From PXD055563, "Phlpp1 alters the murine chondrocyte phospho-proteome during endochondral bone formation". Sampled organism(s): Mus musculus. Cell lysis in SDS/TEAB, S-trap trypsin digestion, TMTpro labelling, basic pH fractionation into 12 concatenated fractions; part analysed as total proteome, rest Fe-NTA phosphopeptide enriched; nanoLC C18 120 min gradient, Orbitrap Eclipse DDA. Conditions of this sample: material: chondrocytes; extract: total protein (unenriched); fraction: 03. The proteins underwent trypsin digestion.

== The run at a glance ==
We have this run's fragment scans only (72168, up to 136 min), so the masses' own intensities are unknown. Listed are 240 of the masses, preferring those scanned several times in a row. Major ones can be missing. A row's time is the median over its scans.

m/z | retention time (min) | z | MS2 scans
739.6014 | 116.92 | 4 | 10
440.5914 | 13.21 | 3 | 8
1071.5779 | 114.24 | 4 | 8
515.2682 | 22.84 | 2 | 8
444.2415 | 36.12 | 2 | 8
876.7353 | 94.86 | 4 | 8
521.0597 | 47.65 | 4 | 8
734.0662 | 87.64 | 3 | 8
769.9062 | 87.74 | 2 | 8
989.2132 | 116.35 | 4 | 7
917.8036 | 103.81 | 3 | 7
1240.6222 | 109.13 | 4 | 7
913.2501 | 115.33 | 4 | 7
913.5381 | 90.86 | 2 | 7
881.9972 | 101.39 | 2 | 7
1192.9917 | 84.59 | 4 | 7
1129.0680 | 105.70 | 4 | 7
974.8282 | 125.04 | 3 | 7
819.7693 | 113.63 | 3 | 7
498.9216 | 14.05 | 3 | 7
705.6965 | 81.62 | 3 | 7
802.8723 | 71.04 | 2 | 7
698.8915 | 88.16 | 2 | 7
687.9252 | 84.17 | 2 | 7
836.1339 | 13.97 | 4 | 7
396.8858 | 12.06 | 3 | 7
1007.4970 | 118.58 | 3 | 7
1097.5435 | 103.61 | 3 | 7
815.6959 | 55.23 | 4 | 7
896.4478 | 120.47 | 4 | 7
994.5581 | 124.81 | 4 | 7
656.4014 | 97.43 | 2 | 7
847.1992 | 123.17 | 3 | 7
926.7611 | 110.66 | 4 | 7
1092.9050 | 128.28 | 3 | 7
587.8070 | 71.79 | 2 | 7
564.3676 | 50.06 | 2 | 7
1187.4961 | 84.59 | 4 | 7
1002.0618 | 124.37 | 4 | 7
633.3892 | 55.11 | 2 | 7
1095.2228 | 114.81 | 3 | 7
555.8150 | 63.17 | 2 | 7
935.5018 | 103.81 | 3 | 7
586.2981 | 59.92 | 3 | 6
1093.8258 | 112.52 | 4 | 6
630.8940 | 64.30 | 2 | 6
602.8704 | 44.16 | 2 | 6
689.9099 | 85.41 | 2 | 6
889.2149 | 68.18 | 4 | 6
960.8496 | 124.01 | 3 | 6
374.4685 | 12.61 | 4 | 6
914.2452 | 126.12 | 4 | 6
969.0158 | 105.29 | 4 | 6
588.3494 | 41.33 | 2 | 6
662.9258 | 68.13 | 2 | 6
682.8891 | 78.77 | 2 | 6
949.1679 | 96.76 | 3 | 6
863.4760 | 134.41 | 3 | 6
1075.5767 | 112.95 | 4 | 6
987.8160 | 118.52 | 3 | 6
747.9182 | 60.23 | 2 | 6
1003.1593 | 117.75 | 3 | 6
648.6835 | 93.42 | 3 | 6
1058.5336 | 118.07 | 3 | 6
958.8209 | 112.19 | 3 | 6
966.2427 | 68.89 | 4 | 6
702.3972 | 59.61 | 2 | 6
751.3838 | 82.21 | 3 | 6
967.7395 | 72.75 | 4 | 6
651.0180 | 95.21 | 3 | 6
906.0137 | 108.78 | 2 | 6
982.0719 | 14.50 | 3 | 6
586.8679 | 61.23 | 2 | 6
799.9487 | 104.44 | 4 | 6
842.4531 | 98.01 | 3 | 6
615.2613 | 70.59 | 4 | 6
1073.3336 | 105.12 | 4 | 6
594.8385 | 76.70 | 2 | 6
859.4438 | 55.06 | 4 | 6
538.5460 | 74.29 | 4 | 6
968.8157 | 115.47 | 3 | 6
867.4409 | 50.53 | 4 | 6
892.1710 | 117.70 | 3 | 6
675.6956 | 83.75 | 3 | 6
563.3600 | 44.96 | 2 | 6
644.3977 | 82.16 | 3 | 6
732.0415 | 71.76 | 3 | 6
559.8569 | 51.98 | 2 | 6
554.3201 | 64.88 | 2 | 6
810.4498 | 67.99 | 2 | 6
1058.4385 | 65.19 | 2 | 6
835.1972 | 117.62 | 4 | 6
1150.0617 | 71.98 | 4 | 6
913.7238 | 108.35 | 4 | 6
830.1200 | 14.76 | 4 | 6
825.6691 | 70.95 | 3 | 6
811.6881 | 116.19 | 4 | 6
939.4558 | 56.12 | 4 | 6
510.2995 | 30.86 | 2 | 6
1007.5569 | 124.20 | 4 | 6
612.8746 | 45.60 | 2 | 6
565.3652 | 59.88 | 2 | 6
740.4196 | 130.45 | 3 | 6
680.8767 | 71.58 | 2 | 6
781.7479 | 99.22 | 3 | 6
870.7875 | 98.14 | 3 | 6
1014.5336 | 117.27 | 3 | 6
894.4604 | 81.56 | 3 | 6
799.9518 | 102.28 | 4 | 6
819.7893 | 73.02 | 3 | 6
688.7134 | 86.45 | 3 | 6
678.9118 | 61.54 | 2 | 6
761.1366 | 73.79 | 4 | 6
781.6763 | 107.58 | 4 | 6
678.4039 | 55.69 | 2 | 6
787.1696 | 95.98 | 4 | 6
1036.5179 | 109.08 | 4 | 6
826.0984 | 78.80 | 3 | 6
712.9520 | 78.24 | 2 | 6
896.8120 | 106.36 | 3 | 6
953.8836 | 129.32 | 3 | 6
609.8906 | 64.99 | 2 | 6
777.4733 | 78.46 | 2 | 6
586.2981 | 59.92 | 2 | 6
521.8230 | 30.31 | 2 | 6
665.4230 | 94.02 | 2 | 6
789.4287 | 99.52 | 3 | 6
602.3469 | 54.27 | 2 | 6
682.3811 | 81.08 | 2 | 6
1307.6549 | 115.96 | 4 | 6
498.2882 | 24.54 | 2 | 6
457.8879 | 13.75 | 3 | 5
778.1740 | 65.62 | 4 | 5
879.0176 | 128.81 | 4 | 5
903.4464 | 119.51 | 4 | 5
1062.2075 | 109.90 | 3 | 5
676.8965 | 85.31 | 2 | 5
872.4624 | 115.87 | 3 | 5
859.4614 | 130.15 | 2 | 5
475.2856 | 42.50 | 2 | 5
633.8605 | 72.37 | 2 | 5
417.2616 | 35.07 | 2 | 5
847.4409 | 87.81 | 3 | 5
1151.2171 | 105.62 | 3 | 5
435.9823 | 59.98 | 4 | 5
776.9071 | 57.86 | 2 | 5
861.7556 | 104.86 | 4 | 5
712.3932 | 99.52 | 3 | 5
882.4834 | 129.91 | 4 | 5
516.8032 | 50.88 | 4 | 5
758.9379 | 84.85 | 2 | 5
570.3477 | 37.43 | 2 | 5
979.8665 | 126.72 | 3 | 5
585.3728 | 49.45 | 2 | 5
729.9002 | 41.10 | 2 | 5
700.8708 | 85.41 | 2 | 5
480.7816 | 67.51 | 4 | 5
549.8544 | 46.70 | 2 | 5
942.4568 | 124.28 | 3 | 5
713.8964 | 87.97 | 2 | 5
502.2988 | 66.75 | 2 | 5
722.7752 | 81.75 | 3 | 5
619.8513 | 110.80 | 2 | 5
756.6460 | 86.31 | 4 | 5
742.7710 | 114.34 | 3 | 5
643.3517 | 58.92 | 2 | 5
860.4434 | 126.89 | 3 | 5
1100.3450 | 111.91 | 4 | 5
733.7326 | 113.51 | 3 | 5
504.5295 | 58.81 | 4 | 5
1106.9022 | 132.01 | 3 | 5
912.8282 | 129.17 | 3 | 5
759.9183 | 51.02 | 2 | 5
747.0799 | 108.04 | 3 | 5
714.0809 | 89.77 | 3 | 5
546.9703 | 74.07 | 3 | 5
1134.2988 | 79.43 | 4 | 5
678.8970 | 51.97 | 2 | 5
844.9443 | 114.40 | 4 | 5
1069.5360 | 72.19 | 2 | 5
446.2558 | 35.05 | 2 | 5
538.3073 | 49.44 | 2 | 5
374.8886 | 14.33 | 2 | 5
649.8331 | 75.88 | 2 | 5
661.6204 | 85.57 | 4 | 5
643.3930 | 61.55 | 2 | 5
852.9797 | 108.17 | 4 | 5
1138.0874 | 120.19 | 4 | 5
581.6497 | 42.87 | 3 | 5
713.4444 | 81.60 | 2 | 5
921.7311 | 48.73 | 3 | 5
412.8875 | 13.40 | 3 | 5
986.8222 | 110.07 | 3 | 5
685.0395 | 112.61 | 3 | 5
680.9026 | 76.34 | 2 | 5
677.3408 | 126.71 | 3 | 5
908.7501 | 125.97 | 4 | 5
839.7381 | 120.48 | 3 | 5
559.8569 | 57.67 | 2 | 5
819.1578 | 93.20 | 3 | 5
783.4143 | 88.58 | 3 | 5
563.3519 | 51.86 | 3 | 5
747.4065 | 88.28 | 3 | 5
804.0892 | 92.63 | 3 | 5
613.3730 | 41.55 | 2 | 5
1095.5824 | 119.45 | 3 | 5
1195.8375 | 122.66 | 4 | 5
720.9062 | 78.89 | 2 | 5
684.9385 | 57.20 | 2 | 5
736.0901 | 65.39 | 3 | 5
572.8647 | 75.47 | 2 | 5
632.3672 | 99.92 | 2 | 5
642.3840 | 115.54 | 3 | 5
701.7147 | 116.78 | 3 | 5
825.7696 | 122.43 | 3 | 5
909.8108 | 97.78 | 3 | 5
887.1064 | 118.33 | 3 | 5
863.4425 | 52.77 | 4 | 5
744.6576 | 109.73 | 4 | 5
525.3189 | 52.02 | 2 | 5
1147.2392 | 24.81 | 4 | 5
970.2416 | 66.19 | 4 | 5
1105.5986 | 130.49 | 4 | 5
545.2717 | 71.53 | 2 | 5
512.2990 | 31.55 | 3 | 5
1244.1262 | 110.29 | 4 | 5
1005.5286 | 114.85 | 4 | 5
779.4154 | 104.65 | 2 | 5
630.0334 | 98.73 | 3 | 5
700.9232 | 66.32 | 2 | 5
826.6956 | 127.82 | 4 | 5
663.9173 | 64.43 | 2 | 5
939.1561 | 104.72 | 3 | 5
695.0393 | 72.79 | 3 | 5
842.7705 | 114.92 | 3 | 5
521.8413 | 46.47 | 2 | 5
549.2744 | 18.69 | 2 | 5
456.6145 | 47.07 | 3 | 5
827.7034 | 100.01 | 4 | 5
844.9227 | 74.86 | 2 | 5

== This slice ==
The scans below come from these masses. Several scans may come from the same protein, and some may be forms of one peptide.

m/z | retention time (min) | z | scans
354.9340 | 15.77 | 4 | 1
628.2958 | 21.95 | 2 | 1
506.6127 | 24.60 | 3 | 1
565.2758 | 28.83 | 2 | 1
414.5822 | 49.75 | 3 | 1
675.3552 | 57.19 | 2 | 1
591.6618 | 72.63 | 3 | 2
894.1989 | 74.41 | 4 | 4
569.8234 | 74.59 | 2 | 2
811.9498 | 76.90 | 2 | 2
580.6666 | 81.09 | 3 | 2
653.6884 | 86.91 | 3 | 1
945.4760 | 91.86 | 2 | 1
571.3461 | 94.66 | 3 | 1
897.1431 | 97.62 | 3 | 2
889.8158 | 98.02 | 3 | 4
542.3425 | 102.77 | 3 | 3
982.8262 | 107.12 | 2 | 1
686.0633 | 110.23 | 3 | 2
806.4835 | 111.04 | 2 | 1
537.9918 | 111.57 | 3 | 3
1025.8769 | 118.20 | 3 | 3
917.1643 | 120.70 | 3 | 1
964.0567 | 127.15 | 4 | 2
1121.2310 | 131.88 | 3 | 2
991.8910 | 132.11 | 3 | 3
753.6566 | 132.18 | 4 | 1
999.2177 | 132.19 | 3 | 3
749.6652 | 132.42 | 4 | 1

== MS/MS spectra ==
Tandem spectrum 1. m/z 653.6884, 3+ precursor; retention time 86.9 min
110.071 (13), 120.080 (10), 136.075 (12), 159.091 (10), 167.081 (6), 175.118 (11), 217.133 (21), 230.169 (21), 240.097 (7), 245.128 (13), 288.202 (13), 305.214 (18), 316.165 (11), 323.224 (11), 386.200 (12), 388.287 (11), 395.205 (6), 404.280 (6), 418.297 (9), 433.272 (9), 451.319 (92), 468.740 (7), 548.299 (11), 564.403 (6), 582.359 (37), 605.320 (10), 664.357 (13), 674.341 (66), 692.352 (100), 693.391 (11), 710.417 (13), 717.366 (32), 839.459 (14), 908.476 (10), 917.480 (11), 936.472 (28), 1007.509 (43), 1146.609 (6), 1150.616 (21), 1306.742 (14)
Annotation: immonium F (120.080); int. PF-CO (217.133); int. PF (245.128); intact tag (305.214); int. PFA (316.165); b1 (433.272); y1 (451.319); b2 (548.299); y2 (582.359); b3 (605.320); a4 (664.357); b4-H2O (674.341); b4 (692.352); y3-NH3 (693.391); y3 (710.417); y4 (839.459); a6 (908.476); b6 (936.472); b7 (1007.509)
Possible peptides:
- [TMTpro]-QDGSPFAIEQMK[TMTpro] [99%]

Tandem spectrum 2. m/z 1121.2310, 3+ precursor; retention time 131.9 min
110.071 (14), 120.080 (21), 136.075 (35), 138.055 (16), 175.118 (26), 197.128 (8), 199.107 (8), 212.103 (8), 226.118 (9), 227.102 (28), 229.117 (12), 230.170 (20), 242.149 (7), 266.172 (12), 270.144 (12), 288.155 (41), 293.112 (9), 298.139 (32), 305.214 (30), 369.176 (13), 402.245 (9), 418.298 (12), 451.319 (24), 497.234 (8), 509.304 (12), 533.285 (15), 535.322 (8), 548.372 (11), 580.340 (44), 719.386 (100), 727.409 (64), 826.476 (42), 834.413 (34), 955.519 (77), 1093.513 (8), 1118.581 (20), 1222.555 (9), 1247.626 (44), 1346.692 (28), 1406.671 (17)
Annotation: immonium F (120.080); immonium Y (136.075); y1 (175.118); int. VP (197.128); int. PE-CO (199.107); int. PE (227.102); int. VE (229.117); int. QL (242.149); int. EY (293.112); int. PEA (298.139); intact tag (305.214); int. PEAA (369.176); y4 (402.245); int. PEAAQ (497.234); b2 (509.304); y5 (533.285); b3 (580.340); y7 (719.386); b4 (727.409); b5 (826.476); y8 (834.413); b6 (955.519); y10 (1093.513); b7 (1118.581); y11 (1222.555); b8 (1247.626); b9 (1346.692); y13 (1406.671)
Possible peptides:
- [TMTpro]-GFAFVEYEVPEAAQLALEQMN[Deamidated]SVMLGGR [99%]

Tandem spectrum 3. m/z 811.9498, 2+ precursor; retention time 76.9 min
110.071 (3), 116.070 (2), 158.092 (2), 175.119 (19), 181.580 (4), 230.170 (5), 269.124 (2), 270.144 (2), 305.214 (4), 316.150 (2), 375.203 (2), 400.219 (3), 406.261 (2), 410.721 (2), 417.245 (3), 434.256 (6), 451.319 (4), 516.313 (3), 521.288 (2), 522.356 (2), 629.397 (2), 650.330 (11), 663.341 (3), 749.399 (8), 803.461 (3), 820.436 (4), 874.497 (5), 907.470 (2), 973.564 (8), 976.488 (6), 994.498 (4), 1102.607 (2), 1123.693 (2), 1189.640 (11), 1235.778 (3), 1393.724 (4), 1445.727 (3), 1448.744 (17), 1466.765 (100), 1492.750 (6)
Annotation: y1-NH3 (158.092); y1 (175.119); intact tag (305.214); int. SEV (316.150); y3-NH3 (400.219); a1 (406.261); y3 (417.245); b1 (434.256); y4 (516.313); b2 (521.288); y5 (629.397); b3 (650.330); b4 (749.399); y7 (803.461); b5 (820.436); y8 (874.497); b6 (907.470); y9 (973.564); b7-H2O (976.488); b7 (994.498); y10 (1102.607); y11 (1189.640)
Possible peptides:
- [TMTpro]-ESEVASSLVLER [99%]

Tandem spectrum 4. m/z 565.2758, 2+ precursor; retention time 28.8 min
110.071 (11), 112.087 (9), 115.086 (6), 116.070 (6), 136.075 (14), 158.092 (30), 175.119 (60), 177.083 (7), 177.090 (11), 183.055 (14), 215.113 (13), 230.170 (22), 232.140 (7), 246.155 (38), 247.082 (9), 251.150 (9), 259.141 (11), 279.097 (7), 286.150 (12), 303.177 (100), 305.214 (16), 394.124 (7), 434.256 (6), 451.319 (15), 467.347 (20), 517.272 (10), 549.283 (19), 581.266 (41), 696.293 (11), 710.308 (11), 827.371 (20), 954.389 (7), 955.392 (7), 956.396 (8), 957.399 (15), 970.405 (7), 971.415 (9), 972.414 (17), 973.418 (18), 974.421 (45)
Annotation: immonium R-NH3 (112.087); immonium Y (136.075); y1-NH3 (158.092); y1 (175.119); y2-NH3 (215.113); y2 (232.140); int. DY (279.097); y3-NH3 (286.150); y3 (303.177); intact tag (305.214); int. DYD (394.124); b1 (434.256); b2 (549.283); y5 (581.266); y6 (696.293); b4 (827.371)
Possible peptides:
- [TMTpro]-EDYDAGR [99%]

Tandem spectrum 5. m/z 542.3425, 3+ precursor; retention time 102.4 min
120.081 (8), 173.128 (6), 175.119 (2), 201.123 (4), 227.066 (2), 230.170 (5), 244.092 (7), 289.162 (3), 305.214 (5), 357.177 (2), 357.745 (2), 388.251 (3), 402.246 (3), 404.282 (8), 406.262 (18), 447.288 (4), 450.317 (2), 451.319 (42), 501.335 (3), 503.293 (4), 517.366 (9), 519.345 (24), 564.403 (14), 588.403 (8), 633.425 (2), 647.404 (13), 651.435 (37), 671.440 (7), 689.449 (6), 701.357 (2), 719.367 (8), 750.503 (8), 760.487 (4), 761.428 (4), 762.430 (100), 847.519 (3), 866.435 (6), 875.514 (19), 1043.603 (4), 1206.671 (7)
Annotation: int. SL-CO (173.128); int. SL (201.123); int. QD (244.092); intact tag (305.214); int. IQD (357.177); b1 (406.262); y1 (451.319); b2-H2O (501.335); b2 (519.345); y2 (564.403); y3-H2O (633.425); b3 (647.404); y3 (651.435); y4 (750.503); b4 (762.430); a5 (847.519); b5 (875.514); b7-H2O (1043.603)
Possible peptides:
- [TMTpro]-TIQDLVSLK[TMTpro] [99%]

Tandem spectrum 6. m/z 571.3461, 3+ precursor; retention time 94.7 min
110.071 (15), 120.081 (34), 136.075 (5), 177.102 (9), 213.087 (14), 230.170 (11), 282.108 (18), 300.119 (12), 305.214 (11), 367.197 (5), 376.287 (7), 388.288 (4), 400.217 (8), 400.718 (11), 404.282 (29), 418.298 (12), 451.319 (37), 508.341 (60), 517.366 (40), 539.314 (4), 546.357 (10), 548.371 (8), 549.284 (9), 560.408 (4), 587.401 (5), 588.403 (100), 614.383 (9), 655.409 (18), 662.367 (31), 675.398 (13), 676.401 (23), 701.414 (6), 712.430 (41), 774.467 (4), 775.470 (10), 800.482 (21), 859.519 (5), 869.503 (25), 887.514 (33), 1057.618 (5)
Annotation: immonium F (120.081); int. PD (213.087); int. PDS-H2O (282.108); int. PDS (300.119); intact tag (305.214); a1 (376.287); b1 (404.282); y1 (451.319); y2 (508.341); b2 (517.366); a3 (560.408); b3 (588.403); y3 (655.409); y4 (712.430); b5 (800.482); a6 (859.519); b6-H2O (869.503); b6 (887.514); b8 (1057.618)
Possible peptides:
- [TMTpro]-VIAPDSIGFGK[TMTpro] [99%]

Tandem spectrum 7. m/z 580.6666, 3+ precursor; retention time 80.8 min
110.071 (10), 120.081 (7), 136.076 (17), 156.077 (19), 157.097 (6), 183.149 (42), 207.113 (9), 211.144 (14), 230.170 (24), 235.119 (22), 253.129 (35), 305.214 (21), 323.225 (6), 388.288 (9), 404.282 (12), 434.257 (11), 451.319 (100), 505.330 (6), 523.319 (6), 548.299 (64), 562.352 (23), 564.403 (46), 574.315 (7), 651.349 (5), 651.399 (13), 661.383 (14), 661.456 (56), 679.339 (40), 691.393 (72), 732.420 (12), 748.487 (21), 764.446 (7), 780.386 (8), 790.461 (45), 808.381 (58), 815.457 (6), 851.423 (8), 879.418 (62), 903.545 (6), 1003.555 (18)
Annotation: int. PL-CO (183.149); int. PL (211.144); intact tag (305.214); b1 (434.257); y1 (451.319); b2 (548.299); y2 (564.403); a3 (651.349); y3 (661.456); b3 (679.339); y4 (748.487); a4 (780.386); b4 (808.381); a5 (851.423); b5 (879.418)
Possible peptides:
- [TMTpro]-ENMEAISPLK[TMTpro] [99%]
Likely also present: [TMTpro]-VTADVINAAEK[TMTpro] (3+, m/z 580.34): b2 (505.330); y3 (651.399); b4 (691.393); b5 (790.461); b6 (903.545)

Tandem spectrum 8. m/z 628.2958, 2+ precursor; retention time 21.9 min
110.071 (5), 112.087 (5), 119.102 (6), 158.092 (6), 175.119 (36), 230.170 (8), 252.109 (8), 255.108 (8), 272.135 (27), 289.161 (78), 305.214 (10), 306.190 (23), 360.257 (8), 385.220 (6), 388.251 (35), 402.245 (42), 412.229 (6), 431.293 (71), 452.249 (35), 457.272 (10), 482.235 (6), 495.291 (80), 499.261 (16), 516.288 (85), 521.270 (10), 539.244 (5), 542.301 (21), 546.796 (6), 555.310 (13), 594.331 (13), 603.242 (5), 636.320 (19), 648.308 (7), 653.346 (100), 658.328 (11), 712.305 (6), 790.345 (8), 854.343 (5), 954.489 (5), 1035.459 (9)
Annotation: immonium H (110.071); immonium R-NH3 (112.087); y1-NH3 (158.092); y1 (175.119); int. HN (252.109); y2-NH3 (272.135); y2 (289.161); intact tag (305.214); y3-NH3 (385.220); y3 (402.245); b1 (452.249); y4-NH3 (499.261); y4 (516.288); b2-CH4SO (539.244); b2 (603.242); y5-NH3 (636.320); y5 (653.346); a3 (712.305); b4-CH4SO (790.345); b4 (854.343)
Possible peptides:
- [TMTpro]-M[Oxidation]C[Trioxidation]HNINR [90%]

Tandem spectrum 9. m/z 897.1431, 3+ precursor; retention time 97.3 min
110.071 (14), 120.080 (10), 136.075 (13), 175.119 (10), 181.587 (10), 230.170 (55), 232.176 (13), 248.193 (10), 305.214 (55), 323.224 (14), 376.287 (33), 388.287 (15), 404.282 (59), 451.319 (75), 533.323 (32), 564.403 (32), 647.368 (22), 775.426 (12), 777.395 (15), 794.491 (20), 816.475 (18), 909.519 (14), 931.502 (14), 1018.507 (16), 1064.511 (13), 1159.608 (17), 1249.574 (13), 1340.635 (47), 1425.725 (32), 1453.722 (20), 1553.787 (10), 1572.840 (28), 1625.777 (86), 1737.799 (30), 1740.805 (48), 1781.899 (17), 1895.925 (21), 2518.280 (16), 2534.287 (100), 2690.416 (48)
Annotation: intact tag (305.214); a1 (376.287); b1 (404.282); y1 (451.319); b2 (533.323); y2 (564.403); b3 (647.368); b4 (775.426); y4 (794.491); y5 (931.502); b6 (1018.507); y7 (1159.608); y11 (1572.840); b14 (1895.925)
Possible peptides:
- [TMTpro]-VENQENVSNLVIDDTELK[TMTpro] with a sodium ion in place of a proton (+21.982 Da) (unlocalised) [90%]

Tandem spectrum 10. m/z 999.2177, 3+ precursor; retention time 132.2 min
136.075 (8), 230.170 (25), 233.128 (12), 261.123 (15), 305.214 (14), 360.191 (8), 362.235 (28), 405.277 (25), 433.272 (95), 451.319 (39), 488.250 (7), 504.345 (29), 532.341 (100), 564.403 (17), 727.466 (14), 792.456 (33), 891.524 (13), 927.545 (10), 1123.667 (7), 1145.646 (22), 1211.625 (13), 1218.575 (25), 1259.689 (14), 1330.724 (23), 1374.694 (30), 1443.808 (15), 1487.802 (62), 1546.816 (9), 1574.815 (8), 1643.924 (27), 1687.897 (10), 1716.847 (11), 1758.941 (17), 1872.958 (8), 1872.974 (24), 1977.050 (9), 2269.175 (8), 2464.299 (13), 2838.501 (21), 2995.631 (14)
Annotation: immonium Y (136.075); int. PY-CO (233.128); int. PY (261.123); intact tag (305.214); int. VPY (360.191); b1 (362.235); a2 (405.277); b2 (433.272); y1 (451.319); int. PYVQ (488.250); a3 (504.345); b3 (532.341); y2 (564.403); y3 (727.466); b5 (792.456); b6 (891.524); y5 (927.545); y7 (1123.667); b10 (1374.694); a12 (1546.816); b12 (1574.815); b13 (1687.897); b14 (1758.941); b15 (1872.974); y15 (1977.050); b19 (2269.175); y19 (2464.299); p (2995.631)
Possible peptides:
- [TMTpro]-GAVPYVQAFDSLLANPVAEYLK[TMTpro] + a sodium ion in place of a proton (+21.982 Da) (site open) [90%]

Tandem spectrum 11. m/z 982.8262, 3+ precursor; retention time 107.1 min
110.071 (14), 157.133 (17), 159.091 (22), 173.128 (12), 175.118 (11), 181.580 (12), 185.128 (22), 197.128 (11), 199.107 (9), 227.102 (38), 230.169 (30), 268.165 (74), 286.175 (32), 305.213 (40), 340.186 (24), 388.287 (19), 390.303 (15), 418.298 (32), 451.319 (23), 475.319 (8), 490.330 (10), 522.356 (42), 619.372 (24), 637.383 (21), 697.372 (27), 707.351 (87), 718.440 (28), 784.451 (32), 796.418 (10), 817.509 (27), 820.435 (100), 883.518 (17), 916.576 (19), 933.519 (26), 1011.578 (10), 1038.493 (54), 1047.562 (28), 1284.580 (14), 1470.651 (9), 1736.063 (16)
Annotation: immonium H (110.071); immonium W (159.091); y1 (175.118); intact tag (305.213); y6-H2O^2+ (340.186); y6 (697.372); b4 (707.351); b5 (820.435); b6 (933.519); y9 (1038.493); b7 (1047.562)
Possible peptides:
- [TMTpro]-ATDDLINVTGGLWNMPEDNGLHTR as its M+3 isotope [60%]
- [TMTpro]-ATDDLINVTGGLWN[Deamidated]MPEDNGLHTR as its M+2 isotope [25%]

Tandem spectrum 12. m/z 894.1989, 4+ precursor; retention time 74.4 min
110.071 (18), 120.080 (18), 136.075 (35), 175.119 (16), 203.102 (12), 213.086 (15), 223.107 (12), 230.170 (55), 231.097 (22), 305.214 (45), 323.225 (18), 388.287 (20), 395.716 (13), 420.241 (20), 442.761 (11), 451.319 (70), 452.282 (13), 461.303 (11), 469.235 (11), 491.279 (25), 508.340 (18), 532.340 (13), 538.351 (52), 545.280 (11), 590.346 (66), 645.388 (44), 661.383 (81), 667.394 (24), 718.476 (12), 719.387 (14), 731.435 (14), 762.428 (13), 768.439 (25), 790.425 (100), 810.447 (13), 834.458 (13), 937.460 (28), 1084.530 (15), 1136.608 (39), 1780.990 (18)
Annotation: immonium F (120.080); immonium Y (136.075); int. ET-CO (203.102); int. DP (213.086); int. ET (231.097); intact tag (305.214); y1 (451.319); b2 (491.279); y2 (538.351); b3 (590.346); int. PK[TMTpro]D (645.388); b4 (661.383); y3 (667.394); int. SNPK[TMTpro] (731.435); a5 (762.428); y4 (768.439); b5 (790.425); b6 (937.460); b7 (1084.530); y8 (1136.608); y11 (1780.990)
Possible peptides:
- [TMTpro]-GEVAEM[Oxidation]FSYEESNPK[TMTpro]DPAAETESK[TMTpro] [99%]

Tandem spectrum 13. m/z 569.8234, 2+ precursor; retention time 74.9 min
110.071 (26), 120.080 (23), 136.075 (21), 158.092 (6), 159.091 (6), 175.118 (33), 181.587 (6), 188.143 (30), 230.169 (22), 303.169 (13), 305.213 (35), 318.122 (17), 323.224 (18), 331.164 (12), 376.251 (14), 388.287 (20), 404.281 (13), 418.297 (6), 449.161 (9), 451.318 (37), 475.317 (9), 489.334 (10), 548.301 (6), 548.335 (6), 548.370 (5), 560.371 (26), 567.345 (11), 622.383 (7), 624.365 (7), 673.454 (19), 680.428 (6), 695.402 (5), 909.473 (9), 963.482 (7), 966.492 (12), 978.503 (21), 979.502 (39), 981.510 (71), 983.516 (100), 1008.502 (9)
Annotation: y1-NH3 (158.092); y1 (175.118); intact tag (305.213); y2-NH3 (318.122); b1 (376.251); y3-NH3 (449.161); b2 (489.334); b3 (560.371); b4 (673.454)
Possible peptides:
- [TMTpro]-ALAIMC[Carbamidomethyl]R [95%]

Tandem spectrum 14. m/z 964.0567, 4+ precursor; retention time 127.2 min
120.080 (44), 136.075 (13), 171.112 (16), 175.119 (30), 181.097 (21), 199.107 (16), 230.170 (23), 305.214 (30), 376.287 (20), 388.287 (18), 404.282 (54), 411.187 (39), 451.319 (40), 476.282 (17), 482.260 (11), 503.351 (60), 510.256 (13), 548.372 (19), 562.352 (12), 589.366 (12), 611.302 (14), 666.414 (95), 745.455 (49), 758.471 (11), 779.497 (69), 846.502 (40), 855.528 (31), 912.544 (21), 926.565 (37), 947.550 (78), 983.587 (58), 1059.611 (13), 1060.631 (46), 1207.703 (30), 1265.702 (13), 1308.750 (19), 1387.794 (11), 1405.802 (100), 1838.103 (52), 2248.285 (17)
Annotation: immonium F (120.080); immonium Y (136.075); int. PT-CO (171.112); y1 (175.119); int. PT-H2O (181.097); int. PT (199.107); intact tag (305.214); a1 (376.287); b1 (404.282); int. PPTD (411.187); y4 (476.282); b2 (503.351); int. PPTDV (510.256); int. K[TMTpro]E (562.352); y5 (589.366); int. PPTDVT (611.302); b3 (666.414); y7 (745.455); int. PVK[TMTpro]E (758.471); b4 (779.497); y8 (846.502); int. PPVK[TMTpro]E (855.528); b5 (926.565); y9 (947.550); b6 (983.587); y10 (1060.631); y11 (1207.703); y12 (1308.750); y13-H2O (1387.794); y13 (1405.802); b11 (1838.103); b15 (2248.285)
Possible peptides:
- [TMTpro]-VVYIFGPPVK[TMTpro]EPPTDVTPTFLTTGVLSTLR [99%]

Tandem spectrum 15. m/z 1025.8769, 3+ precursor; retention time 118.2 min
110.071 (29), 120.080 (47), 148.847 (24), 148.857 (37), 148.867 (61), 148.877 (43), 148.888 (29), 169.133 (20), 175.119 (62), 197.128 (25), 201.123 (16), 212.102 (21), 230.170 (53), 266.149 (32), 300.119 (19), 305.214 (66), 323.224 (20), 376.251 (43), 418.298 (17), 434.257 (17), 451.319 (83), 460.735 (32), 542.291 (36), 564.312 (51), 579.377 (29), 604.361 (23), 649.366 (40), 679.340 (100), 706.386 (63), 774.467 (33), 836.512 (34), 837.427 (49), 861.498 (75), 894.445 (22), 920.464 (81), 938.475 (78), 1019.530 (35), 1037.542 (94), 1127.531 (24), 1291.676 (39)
Annotation: immonium F (120.080); intact tag (305.214); y1 (451.319); y2 (579.377); b4 (649.366); b5 (706.386); y5 (836.512); b6 (837.427); b7-H2O (920.464); b7 (938.475); b8-H2O (1019.530); b8 (1037.542); y9 (1291.676)
Possible peptides:
- [TMTpro]-GVGMGMTVPVSFAVFPNEDGSLQK[TMTpro] [90%]

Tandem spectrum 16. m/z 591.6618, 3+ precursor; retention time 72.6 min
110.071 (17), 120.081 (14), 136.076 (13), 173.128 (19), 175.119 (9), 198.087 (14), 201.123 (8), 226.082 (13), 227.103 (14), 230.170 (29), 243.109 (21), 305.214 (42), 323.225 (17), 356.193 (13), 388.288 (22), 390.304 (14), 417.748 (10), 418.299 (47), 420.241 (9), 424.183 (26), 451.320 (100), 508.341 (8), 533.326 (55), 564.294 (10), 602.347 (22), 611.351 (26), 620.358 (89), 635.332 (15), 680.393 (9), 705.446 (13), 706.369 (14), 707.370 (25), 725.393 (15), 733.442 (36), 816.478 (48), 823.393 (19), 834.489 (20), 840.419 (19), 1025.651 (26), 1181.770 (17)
Annotation: int. SI-CO (173.128); int. SI (201.123); intact tag (305.214); a1 (390.304); b1 (418.299); y1 (451.320); b2 (533.326); b3-H2O (602.347); y2 (611.351); b3 (620.358); a4 (705.446); y3 (725.393); b4 (733.442); b5-H2O (816.478); y4-NH3 (823.393); b5 (834.489); y4 (840.419)
Possible peptides:
- [TMTpro]-IN[Deamidated]SITVDNC[Carbamidomethyl]K[TMTpro] [99%]

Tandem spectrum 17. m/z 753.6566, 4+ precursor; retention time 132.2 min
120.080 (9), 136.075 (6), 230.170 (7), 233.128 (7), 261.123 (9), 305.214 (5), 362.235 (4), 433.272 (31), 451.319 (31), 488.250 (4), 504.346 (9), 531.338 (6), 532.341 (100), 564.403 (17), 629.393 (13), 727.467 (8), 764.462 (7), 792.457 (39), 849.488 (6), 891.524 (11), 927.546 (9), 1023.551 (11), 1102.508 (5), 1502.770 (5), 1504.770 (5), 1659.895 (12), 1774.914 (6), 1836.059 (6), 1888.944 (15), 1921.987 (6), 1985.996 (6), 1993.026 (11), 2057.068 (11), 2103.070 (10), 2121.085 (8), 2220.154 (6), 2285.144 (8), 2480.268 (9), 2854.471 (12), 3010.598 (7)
Relative to scan 10, the neutral mass is about 15.97 Da heavier. The peaks in common include that scan's b2, b3, b5, b6, y1, y2, y3 and y5. Moved by the same mass: that scan's b14 to 1774.914, b15 to 1888.944, b19 to 2285.144, y15 to 1993.026, y19 to 2480.268.
Annotation: immonium F (120.080); immonium Y (136.075); int. PY-CO (233.128); int. PY (261.123); intact tag (305.214); b1 (362.235); b2 (433.272); y1 (451.319); int. PYVQ (488.250); a3 (504.346); b3 (532.341); y2 (564.403); b4 (629.393); y3 (727.467); a5 (764.462); b5 (792.457); b6 (891.524); y5 (927.546); b14 (1774.914); b15 (1888.944); y14 (1921.987); b16 (1985.996); y15 (1993.026); y16-H2O (2103.070); y16 (2121.085); y17 (2220.154); b19 (2285.144); y19 (2480.268)
Possible peptides:
- [TMTpro]-GAVPYVQAFDSLLANPVAEYLK[TMTpro], carrying a calcium ion in place of two protons (+37.947 Da) at an undetermined site [90%]

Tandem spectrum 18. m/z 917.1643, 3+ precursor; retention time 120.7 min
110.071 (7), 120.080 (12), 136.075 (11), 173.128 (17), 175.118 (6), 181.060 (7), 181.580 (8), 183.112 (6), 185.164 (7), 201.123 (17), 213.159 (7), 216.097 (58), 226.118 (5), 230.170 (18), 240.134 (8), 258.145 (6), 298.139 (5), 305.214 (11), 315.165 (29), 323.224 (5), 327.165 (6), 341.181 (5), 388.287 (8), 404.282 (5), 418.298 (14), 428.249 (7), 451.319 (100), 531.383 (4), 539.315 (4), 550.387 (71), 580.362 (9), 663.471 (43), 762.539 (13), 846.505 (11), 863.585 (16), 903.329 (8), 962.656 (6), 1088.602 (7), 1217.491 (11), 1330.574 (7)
Annotation: int. TV-CO (173.128); int. TV-H2O (183.112); int. VL-CO (185.164); int. TV (201.123); int. VL (213.159); b2 (216.097); int. TVG-H2O (240.134); int. TVG (258.145); b3-NH3 (298.139); intact tag (305.214); b3 (315.165); b4 (428.249); y1 (451.319); y2 (550.387); y3 (663.471); y4 (762.539); y5 (863.585); y6 (962.656); b11 (1217.491); b12 (1330.574)
Possible peptides:
- SQVLDDEDSNNITVGSLVTVLVK[TMTpro] [99%]

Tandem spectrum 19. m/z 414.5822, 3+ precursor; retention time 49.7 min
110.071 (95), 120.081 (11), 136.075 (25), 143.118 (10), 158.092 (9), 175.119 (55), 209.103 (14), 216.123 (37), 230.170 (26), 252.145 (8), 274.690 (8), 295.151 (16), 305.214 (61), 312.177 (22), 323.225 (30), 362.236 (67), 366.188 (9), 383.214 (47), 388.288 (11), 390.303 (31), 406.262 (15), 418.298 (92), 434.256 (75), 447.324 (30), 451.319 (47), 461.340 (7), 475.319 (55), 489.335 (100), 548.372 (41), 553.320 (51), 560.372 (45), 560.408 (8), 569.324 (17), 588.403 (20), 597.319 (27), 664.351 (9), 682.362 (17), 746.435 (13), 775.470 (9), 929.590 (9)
Annotation: immonium H (110.071); y1-NH3 (158.092); y1 (175.119); int. AH (209.103); y2-NH3 (295.151); intact tag (305.214); y2 (312.177); y3-NH3 (366.188); y3 (383.214); a1 (390.303); b1 (418.298); a2 (461.340); b2 (489.335); y5 (553.320); b3 (560.372); y6-H2O (664.351); y6 (682.362); b5 (746.435)
Possible peptides:
- [TMTpro]-LAAEGLAHR [99%]

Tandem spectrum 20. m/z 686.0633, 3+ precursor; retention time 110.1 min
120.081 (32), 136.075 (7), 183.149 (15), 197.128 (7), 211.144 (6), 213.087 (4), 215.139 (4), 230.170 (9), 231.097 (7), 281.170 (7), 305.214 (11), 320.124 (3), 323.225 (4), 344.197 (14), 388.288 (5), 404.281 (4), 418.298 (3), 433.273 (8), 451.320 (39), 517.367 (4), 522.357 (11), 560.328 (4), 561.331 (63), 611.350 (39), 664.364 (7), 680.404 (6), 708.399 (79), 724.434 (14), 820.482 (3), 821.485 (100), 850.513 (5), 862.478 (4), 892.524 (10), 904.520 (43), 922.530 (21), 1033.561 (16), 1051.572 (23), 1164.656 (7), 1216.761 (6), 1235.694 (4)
Annotation: immonium F (120.081); int. PL-CO (183.149); int. LT-H2O (197.128); int. PL (211.144); int. TE-H2O (213.087); int. LT (215.139); int. TE (231.097); intact tag (305.214); b2 (433.273); y1 (451.320); b3 (561.331); y2 (611.350); a4 (680.404); b4 (708.399); y3 (724.434); b5 (821.485); y5 (892.524); b6-H2O (904.520); b6 (922.530); b7-H2O (1033.561); b7 (1051.572); b8 (1164.656); b9 (1235.694)
Possible peptides:
- [TMTpro]-GAQFLTELAPLC[Carbamidomethyl]K[TMTpro] [99%]

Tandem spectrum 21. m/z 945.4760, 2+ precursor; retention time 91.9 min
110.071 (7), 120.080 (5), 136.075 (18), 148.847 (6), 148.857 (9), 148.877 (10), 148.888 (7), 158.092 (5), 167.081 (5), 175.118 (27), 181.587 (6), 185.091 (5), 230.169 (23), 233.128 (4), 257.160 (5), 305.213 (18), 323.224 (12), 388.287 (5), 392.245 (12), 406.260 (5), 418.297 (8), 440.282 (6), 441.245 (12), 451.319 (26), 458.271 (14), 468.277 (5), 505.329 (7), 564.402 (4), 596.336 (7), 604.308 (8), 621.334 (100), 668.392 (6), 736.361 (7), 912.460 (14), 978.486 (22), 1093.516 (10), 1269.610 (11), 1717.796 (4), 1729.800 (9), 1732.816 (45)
Annotation: immonium Y (136.075); y1-NH3 (158.092); int. PS-H2O (167.081); y1 (175.118); int. PS (185.091); y2-NH3 (257.160); intact tag (305.213); b1 (392.245); y4-NH3 (441.245); y4 (458.271); b2 (505.329); y5-NH3 (604.308); y5 (621.334); b3 (668.392); y6 (736.361); b5 (912.460); y8 (978.486); y9 (1093.516); b8 (1269.610)
Possible peptides:
- [TMTpro]-SLYEDLEDYPSVR [99%]

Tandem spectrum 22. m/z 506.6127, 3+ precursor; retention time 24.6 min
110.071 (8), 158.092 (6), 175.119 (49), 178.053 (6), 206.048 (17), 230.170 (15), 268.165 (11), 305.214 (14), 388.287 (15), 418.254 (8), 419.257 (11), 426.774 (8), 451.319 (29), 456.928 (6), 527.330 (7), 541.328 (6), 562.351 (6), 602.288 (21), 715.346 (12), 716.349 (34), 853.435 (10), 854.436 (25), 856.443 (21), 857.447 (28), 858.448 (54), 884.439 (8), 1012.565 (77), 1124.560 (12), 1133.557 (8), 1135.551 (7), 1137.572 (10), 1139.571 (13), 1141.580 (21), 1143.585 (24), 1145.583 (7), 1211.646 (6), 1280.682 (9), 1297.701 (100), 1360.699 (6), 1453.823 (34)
Annotation: y1-NH3 (158.092); y1 (175.119); intact tag (305.214); b2-NH3^2+ (418.254); b2^2+ (426.774); b4^2+ (541.328); y5-CH4SO (602.288); b5-NH3 (1211.646)
Possible peptides:
- [TMTpro]-K[TMTpro]DTQM[Oxidation]DR [90%]

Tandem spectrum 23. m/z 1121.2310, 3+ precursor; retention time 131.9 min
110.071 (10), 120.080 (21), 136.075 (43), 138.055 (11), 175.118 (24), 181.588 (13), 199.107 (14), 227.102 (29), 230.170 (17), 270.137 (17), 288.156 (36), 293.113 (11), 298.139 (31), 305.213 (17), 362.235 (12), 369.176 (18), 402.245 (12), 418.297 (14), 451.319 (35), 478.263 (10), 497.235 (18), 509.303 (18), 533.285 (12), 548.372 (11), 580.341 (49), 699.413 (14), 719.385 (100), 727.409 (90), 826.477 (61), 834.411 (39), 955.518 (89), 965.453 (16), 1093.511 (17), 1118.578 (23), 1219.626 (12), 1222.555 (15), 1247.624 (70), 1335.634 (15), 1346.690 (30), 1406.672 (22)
Same precursor as scan 2 and at about the same time. Recurring here: that scan's y1, y4, y5, y7, y8, y10, y11 and y13.
Annotation: immonium F (120.080); immonium Y (136.075); y1 (175.118); int. PE-CO (199.107); int. PE (227.102); int. EY (293.113); int. PEA (298.139); intact tag (305.213); b1 (362.235); int. PEAA (369.176); y4 (402.245); int. PEAAQ (497.235); b2 (509.303); y5 (533.285); b3 (580.341); a4 (699.413); y7 (719.385); b4 (727.409); b5 (826.477); y8 (834.411); b6 (955.518); y9 (965.453); y10 (1093.511); b7 (1118.578); a8 (1219.626); y11 (1222.555); b8 (1247.624); y12 (1335.634); b9 (1346.690); y13 (1406.672)
Possible peptides:
- [TMTpro]-GFAFVEYEVPEAAQLALEQMN[Deamidated]SVMLGGR [99%]

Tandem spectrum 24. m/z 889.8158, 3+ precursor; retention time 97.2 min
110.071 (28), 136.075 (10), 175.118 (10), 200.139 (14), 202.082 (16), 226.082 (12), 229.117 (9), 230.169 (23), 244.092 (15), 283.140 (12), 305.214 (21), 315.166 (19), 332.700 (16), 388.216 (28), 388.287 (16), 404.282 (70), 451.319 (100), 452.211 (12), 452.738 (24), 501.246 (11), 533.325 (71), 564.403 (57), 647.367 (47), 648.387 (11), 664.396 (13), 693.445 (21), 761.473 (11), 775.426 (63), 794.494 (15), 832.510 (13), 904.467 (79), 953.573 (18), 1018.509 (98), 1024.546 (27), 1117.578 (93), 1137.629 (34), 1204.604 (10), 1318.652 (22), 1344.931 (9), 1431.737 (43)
Against scan 9, this peptide measures about 21.98 Da lighter. Shared peaks include scan 9's b1, b2, b3, b4, b6, y1, y2 and y4. Moved by the same mass: scan 9's y7 to 1137.629.
Annotation: int. SN (202.082); int. EN-H2O (226.082); int. ID (229.117); int. EN (244.092); intact tag (305.214); int. SNL (315.166); b1 (404.282); y1 (451.319); b2 (533.325); y2 (564.403); b3 (647.367); y3 (693.445); b4 (775.426); y4 (794.494); b5 (904.467); b6 (1018.509); y6 (1024.546); b7 (1117.578); y7 (1137.629); b8 (1204.604); b9 (1318.652); b10 (1431.737)
Possible peptides:
- [TMTpro]-VENQENVSNLVIDDTELK[TMTpro] [99%]

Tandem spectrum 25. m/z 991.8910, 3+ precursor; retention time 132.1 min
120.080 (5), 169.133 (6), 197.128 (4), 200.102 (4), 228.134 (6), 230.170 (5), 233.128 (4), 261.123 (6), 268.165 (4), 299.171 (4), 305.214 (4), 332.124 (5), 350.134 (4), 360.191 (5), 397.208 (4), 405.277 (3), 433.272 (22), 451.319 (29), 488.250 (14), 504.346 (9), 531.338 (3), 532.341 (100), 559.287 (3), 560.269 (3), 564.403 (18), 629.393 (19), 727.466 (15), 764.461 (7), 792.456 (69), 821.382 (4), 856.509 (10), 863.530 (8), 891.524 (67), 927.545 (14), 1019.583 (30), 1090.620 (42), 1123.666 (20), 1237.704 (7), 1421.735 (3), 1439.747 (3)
Against scan 10, the neutral mass is about 21.98 Da lighter. Shared peaks include scan 10's b3, b5, b6, y1, y2, y3, y5 and y7.
Annotation: immonium F (120.080); int. VP-CO (169.133); int. VP (197.128); int. QA (200.102); int. VQ (228.134); int. PY-CO (233.128); int. PY (261.123); int. AVP (268.165); int. VQA (299.171); intact tag (305.214); int. FDS-H2O (332.124); int. FDS (350.134); int. VPY (360.191); int. PVAE (397.208); a2 (405.277); b2 (433.272); y1 (451.319); int. PYVQ (488.250); a3 (504.346); b3 (532.341); int. PYVQA (559.287); int. PVAEY (560.269); y2 (564.403); b4 (629.393); y3 (727.466); a5 (764.461); b5 (792.456); y4 (856.509); a6 (863.530); b6 (891.524); y5 (927.545); b7 (1019.583); b8 (1090.620); y7 (1123.666); b11-H2O (1421.735); b11 (1439.747)
Possible peptides:
- [TMTpro]-GAVPYVQAFDSLLANPVAEYLK[TMTpro] [99%]

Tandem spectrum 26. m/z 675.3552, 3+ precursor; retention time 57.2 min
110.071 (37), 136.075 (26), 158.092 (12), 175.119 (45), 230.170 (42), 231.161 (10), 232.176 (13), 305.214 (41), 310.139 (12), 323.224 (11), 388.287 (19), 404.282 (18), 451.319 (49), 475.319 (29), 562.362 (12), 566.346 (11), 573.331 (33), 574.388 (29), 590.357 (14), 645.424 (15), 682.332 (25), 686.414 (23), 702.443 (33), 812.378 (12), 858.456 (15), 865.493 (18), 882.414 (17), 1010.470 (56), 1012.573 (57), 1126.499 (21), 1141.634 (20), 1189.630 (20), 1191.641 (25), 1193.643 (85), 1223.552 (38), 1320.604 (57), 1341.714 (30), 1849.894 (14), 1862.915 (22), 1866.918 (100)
Annotation: immonium H (110.071); intact tag (305.214); b1 (404.282); y1 (451.319); b2 (475.319); y2 (566.346); b3 (574.388); b4 (645.424); b5 (702.443); y5 (865.493)
Possible peptides:
- [TMTpro]-VAVAGC[Carbamidomethyl]C[Carbamidomethyl]HGELDK[TMTpro] [99%]

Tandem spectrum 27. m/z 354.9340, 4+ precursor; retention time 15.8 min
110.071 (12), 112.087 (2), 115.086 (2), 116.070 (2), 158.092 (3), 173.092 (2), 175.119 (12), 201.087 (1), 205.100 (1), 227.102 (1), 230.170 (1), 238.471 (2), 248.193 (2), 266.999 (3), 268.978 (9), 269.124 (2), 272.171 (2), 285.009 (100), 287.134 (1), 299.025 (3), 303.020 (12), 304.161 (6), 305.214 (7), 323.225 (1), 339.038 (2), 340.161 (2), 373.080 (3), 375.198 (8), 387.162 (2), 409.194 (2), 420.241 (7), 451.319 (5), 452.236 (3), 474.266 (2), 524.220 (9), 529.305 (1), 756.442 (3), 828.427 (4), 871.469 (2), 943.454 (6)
Annotation: immonium H (110.071); immonium R-NH3 (112.087); y1-NH3 (158.092); y1 (175.119); b3^3+ (238.471); y2-NH3 (287.134); y2 (304.161); intact tag (305.214); y3 (375.198); int. RDD (387.162); int. HRD (409.194); b1 (420.241); y4 (474.266); int. HRDD (524.220); a2 (529.305); b4 (828.427); b5 (943.454)
Possible peptides:
- [TMTpro]-DHRDDVAER [99%]

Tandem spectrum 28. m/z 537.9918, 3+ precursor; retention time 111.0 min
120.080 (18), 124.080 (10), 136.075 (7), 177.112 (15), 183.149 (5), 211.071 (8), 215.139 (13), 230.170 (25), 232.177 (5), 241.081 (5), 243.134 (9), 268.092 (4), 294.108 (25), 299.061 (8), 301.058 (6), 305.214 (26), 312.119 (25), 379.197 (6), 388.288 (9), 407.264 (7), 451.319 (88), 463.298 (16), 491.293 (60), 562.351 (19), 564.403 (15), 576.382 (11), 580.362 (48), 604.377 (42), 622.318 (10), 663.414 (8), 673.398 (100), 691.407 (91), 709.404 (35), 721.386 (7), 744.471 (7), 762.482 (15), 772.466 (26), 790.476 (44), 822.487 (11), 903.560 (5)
Annotation: int. LE-CO (215.139); int. LE (243.134); intact tag (305.214); y1 (451.319); a1 (463.298); b1 (491.293); y2-H2O (562.351); a2 (576.382); y2 (580.362); b2 (604.377); a3 (663.414); b3-H2O (673.398); b3 (691.407); y3 (709.404); a4 (762.482); b4-H2O (772.466); b4 (790.476); y4 (822.487); b5 (903.560)
Possible peptides:
- [TMTpro]-WLSVLEEK[TMTpro] [99%]

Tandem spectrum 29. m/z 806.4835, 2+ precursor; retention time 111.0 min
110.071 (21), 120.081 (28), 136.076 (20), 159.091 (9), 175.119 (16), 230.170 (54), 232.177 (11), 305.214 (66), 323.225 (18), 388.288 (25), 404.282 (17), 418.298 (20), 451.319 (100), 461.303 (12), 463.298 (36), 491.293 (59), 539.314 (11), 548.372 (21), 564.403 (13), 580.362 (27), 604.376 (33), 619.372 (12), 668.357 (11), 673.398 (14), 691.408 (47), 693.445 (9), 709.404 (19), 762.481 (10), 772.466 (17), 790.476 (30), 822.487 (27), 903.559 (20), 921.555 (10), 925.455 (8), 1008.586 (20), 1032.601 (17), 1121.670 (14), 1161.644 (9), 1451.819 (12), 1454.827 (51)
The same neutral mass as scan 28, in a different charge state and at about the same time. The peaks in common include scan 28's b2, b3, b4, b5, y1, y2, y3 and y4.
Annotation: immonium W (159.091); intact tag (305.214); y1 (451.319); a1 (463.298); b1 (491.293); y2 (580.362); b2 (604.376); b3-H2O (673.398); b3 (691.408); y3 (709.404); a4 (762.481); b4-H2O (772.466); b4 (790.476); y4 (822.487); b5 (903.559); y5 (921.555); y6 (1008.586); b6 (1032.601); y7 (1121.670); b7 (1161.644)
Possible peptides:
- [TMTpro]-WLSVLEEK[TMTpro] [99%]

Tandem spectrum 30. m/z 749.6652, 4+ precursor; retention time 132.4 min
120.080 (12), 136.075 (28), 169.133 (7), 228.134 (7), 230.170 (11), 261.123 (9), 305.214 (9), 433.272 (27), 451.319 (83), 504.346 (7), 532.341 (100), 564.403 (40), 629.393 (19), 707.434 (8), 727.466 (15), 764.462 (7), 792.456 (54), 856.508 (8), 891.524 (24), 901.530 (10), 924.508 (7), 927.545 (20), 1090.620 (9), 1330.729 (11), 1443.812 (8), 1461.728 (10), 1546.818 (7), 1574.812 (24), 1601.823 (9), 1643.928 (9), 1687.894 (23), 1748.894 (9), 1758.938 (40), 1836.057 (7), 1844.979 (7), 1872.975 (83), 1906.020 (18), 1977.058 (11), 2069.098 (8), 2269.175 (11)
The same neutral mass as scan 10, at another charge and at about the same time. Recurring here: scan 10's b14, b15, b19, y1, y2, y3, y5 and y15.
Annotation: immonium F (120.080); immonium Y (136.075); int. VQ (228.134); int. PY (261.123); intact tag (305.214); b2 (433.272); y1 (451.319); a3 (504.346); b3 (532.341); y2 (564.403); b4 (629.393); y3 (727.466); a5 (764.462); b5 (792.456); y4 (856.508); b6 (891.524); y5 (927.545); b8 (1090.620); b11 (1461.728); a12 (1546.818); b12 (1574.812); b13 (1687.894); b14 (1758.938); a15 (1844.979); b15 (1872.975); y14 (1906.020); y15 (1977.058); b17 (2069.098); b19 (2269.175)
Possible peptides:
- [TMTpro]-GAVPYVQAFDSLLANPVAEYLK[TMTpro] + a sodium ion in place of a proton (+21.982 Da) (site open) [90%]

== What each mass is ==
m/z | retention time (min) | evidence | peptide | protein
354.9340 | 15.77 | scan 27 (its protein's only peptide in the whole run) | [TMTpro]-DHRDDVAER | Mroh1 (rests on one peptide)
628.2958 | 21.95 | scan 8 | [TMTpro]-M[Oxidation]C[Trioxidation]HNINR | Gmps
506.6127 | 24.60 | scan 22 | [TMTpro]-K[TMTpro]DTQM[Oxidation]DR | Aacs
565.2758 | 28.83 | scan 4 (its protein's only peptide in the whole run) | [TMTpro]-EDYDAGR | Ncbp2 (rests on one peptide)
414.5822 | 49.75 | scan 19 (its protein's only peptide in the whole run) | [TMTpro]-LAAEGLAHR | Fam25a (rests on one peptide)
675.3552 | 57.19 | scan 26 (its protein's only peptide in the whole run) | [TMTpro]-VAVAGC[Carbamidomethyl]C[Carbamidomethyl]HGELDK[TMTpro] | Dbr1 (rests on one peptide)
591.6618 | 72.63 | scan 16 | [TMTpro]-IN[Deamidated]SITVDNC[Carbamidomethyl]K[TMTpro] | Cap1
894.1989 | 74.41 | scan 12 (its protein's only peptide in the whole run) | [TMTpro]-GEVAEM[Oxidation]FSYEESNPK[TMTpro]DPAAETESK[TMTpro] | Hm13 (rests on one peptide)
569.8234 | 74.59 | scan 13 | [TMTpro]-ALAIMC[Carbamidomethyl]R | Puf60
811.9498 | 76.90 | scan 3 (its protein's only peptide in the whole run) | [TMTpro]-ESEVASSLVLER | Ssbp1 (rests on one peptide)
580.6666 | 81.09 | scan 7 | [TMTpro]-ENMEAISPLK[TMTpro] | Actl6a
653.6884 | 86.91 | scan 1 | [TMTpro]-QDGSPFAIEQMK[TMTpro] | Hibch
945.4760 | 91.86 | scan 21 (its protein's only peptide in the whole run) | [TMTpro]-SLYEDLEDYPSVR | Vhl (rests on one peptide)
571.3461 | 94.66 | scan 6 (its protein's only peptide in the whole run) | [TMTpro]-VIAPDSIGFGK[TMTpro] | Tgfbr3 (rests on one peptide)
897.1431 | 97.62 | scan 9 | [TMTpro]-VENQENVSNLVIDDTELK[TMTpro] and a sodium ion in place of a proton (+21.982 Da), position not fixed by the fragments | Cap1
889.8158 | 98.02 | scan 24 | [TMTpro]-VENQENVSNLVIDDTELK[TMTpro] | Cap1
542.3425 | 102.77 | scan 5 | [TMTpro]-TIQDLVSLK[TMTpro] | Sec63
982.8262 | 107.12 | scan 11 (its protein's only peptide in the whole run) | [TMTpro]-ATDDLINVTGGLWNMPEDNGLHTR as its M+3 isotope (uncertain) | Dbr1 (rests on one peptide)
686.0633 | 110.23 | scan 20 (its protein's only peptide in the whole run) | [TMTpro]-GAQFLTELAPLC[Carbamidomethyl]K[TMTpro] | Abitram (rests on one peptide)
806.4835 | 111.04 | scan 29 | [TMTpro]-WLSVLEEK[TMTpro] | Aacs
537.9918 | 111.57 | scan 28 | [TMTpro]-WLSVLEEK[TMTpro] | Aacs
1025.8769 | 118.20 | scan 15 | [TMTpro]-GVGMGMTVPVSFAVFPNEDGSLQK[TMTpro] | Hebp1
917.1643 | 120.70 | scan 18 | SQVLDDEDSNNITVGSLVTVLVK[TMTpro] | Sec63
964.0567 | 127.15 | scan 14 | [TMTpro]-VVYIFGPPVK[TMTpro]EPPTDVTPTFLTTGVLSTLR | Gmps
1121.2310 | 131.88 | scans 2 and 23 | [TMTpro]-GFAFVEYEVPEAAQLALEQMN[Deamidated]SVMLGGR | Puf60
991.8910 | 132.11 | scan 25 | [TMTpro]-GAVPYVQAFDSLLANPVAEYLK[TMTpro] | Cap1
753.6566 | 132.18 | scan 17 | [TMTpro]-GAVPYVQAFDSLLANPVAEYLK[TMTpro] + a calcium ion in place of two protons (+37.947 Da) (site open) | Cap1
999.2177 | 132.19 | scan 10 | [TMTpro]-GAVPYVQAFDSLLANPVAEYLK[TMTpro] plus a sodium ion in place of a proton (+21.982 Da), site not determined | Cap1
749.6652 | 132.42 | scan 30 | [TMTpro]-GAVPYVQAFDSLLANPVAEYLK[TMTpro] + a sodium ion in place of a proton (+21.982 Da) (site open) | Cap1

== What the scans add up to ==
- Scans 2, 13 and 23: 2 peptides of Poly(U)-binding-splicing factor PUF60 (Puf60, Q3UEB3). These scans cover residues 129-135 and 176-203 of its 564 residues.
- Scans 5 and 18: 2 peptides of Translocation protein SEC63 homolog (Sec63, Q8VHE0). These scans cover residues 408-416 and 451-473 of its 760 residues.
- Scans 8 and 14: 2 peptides of GMP synthase [glutamine-hydrolyzing] (Gmps, Q3THK7). These scans cover residues 553-589 of its 693 residues.
- Scans 9, 10, 16, 17, 24, 25 and 30: 3 peptides of Adenylyl cyclase-associated protein 1 (Cap1, P40124). These scans cover residues 38-59, 330-347 and 366-375 of its 474 residues.
- Scans 11 and 26: 2 peptides of Lariat debranching enzyme (Dbr1, Q923B1). These scans cover residues 3-15 and 291-314 of its 550 residues.
- Scans 22, 28 and 29: 2 peptides of Acetoacetyl-CoA synthetase (Aacs, Q9D2R0). These scans cover residues 25-31 and 384-391 of its 672 residues.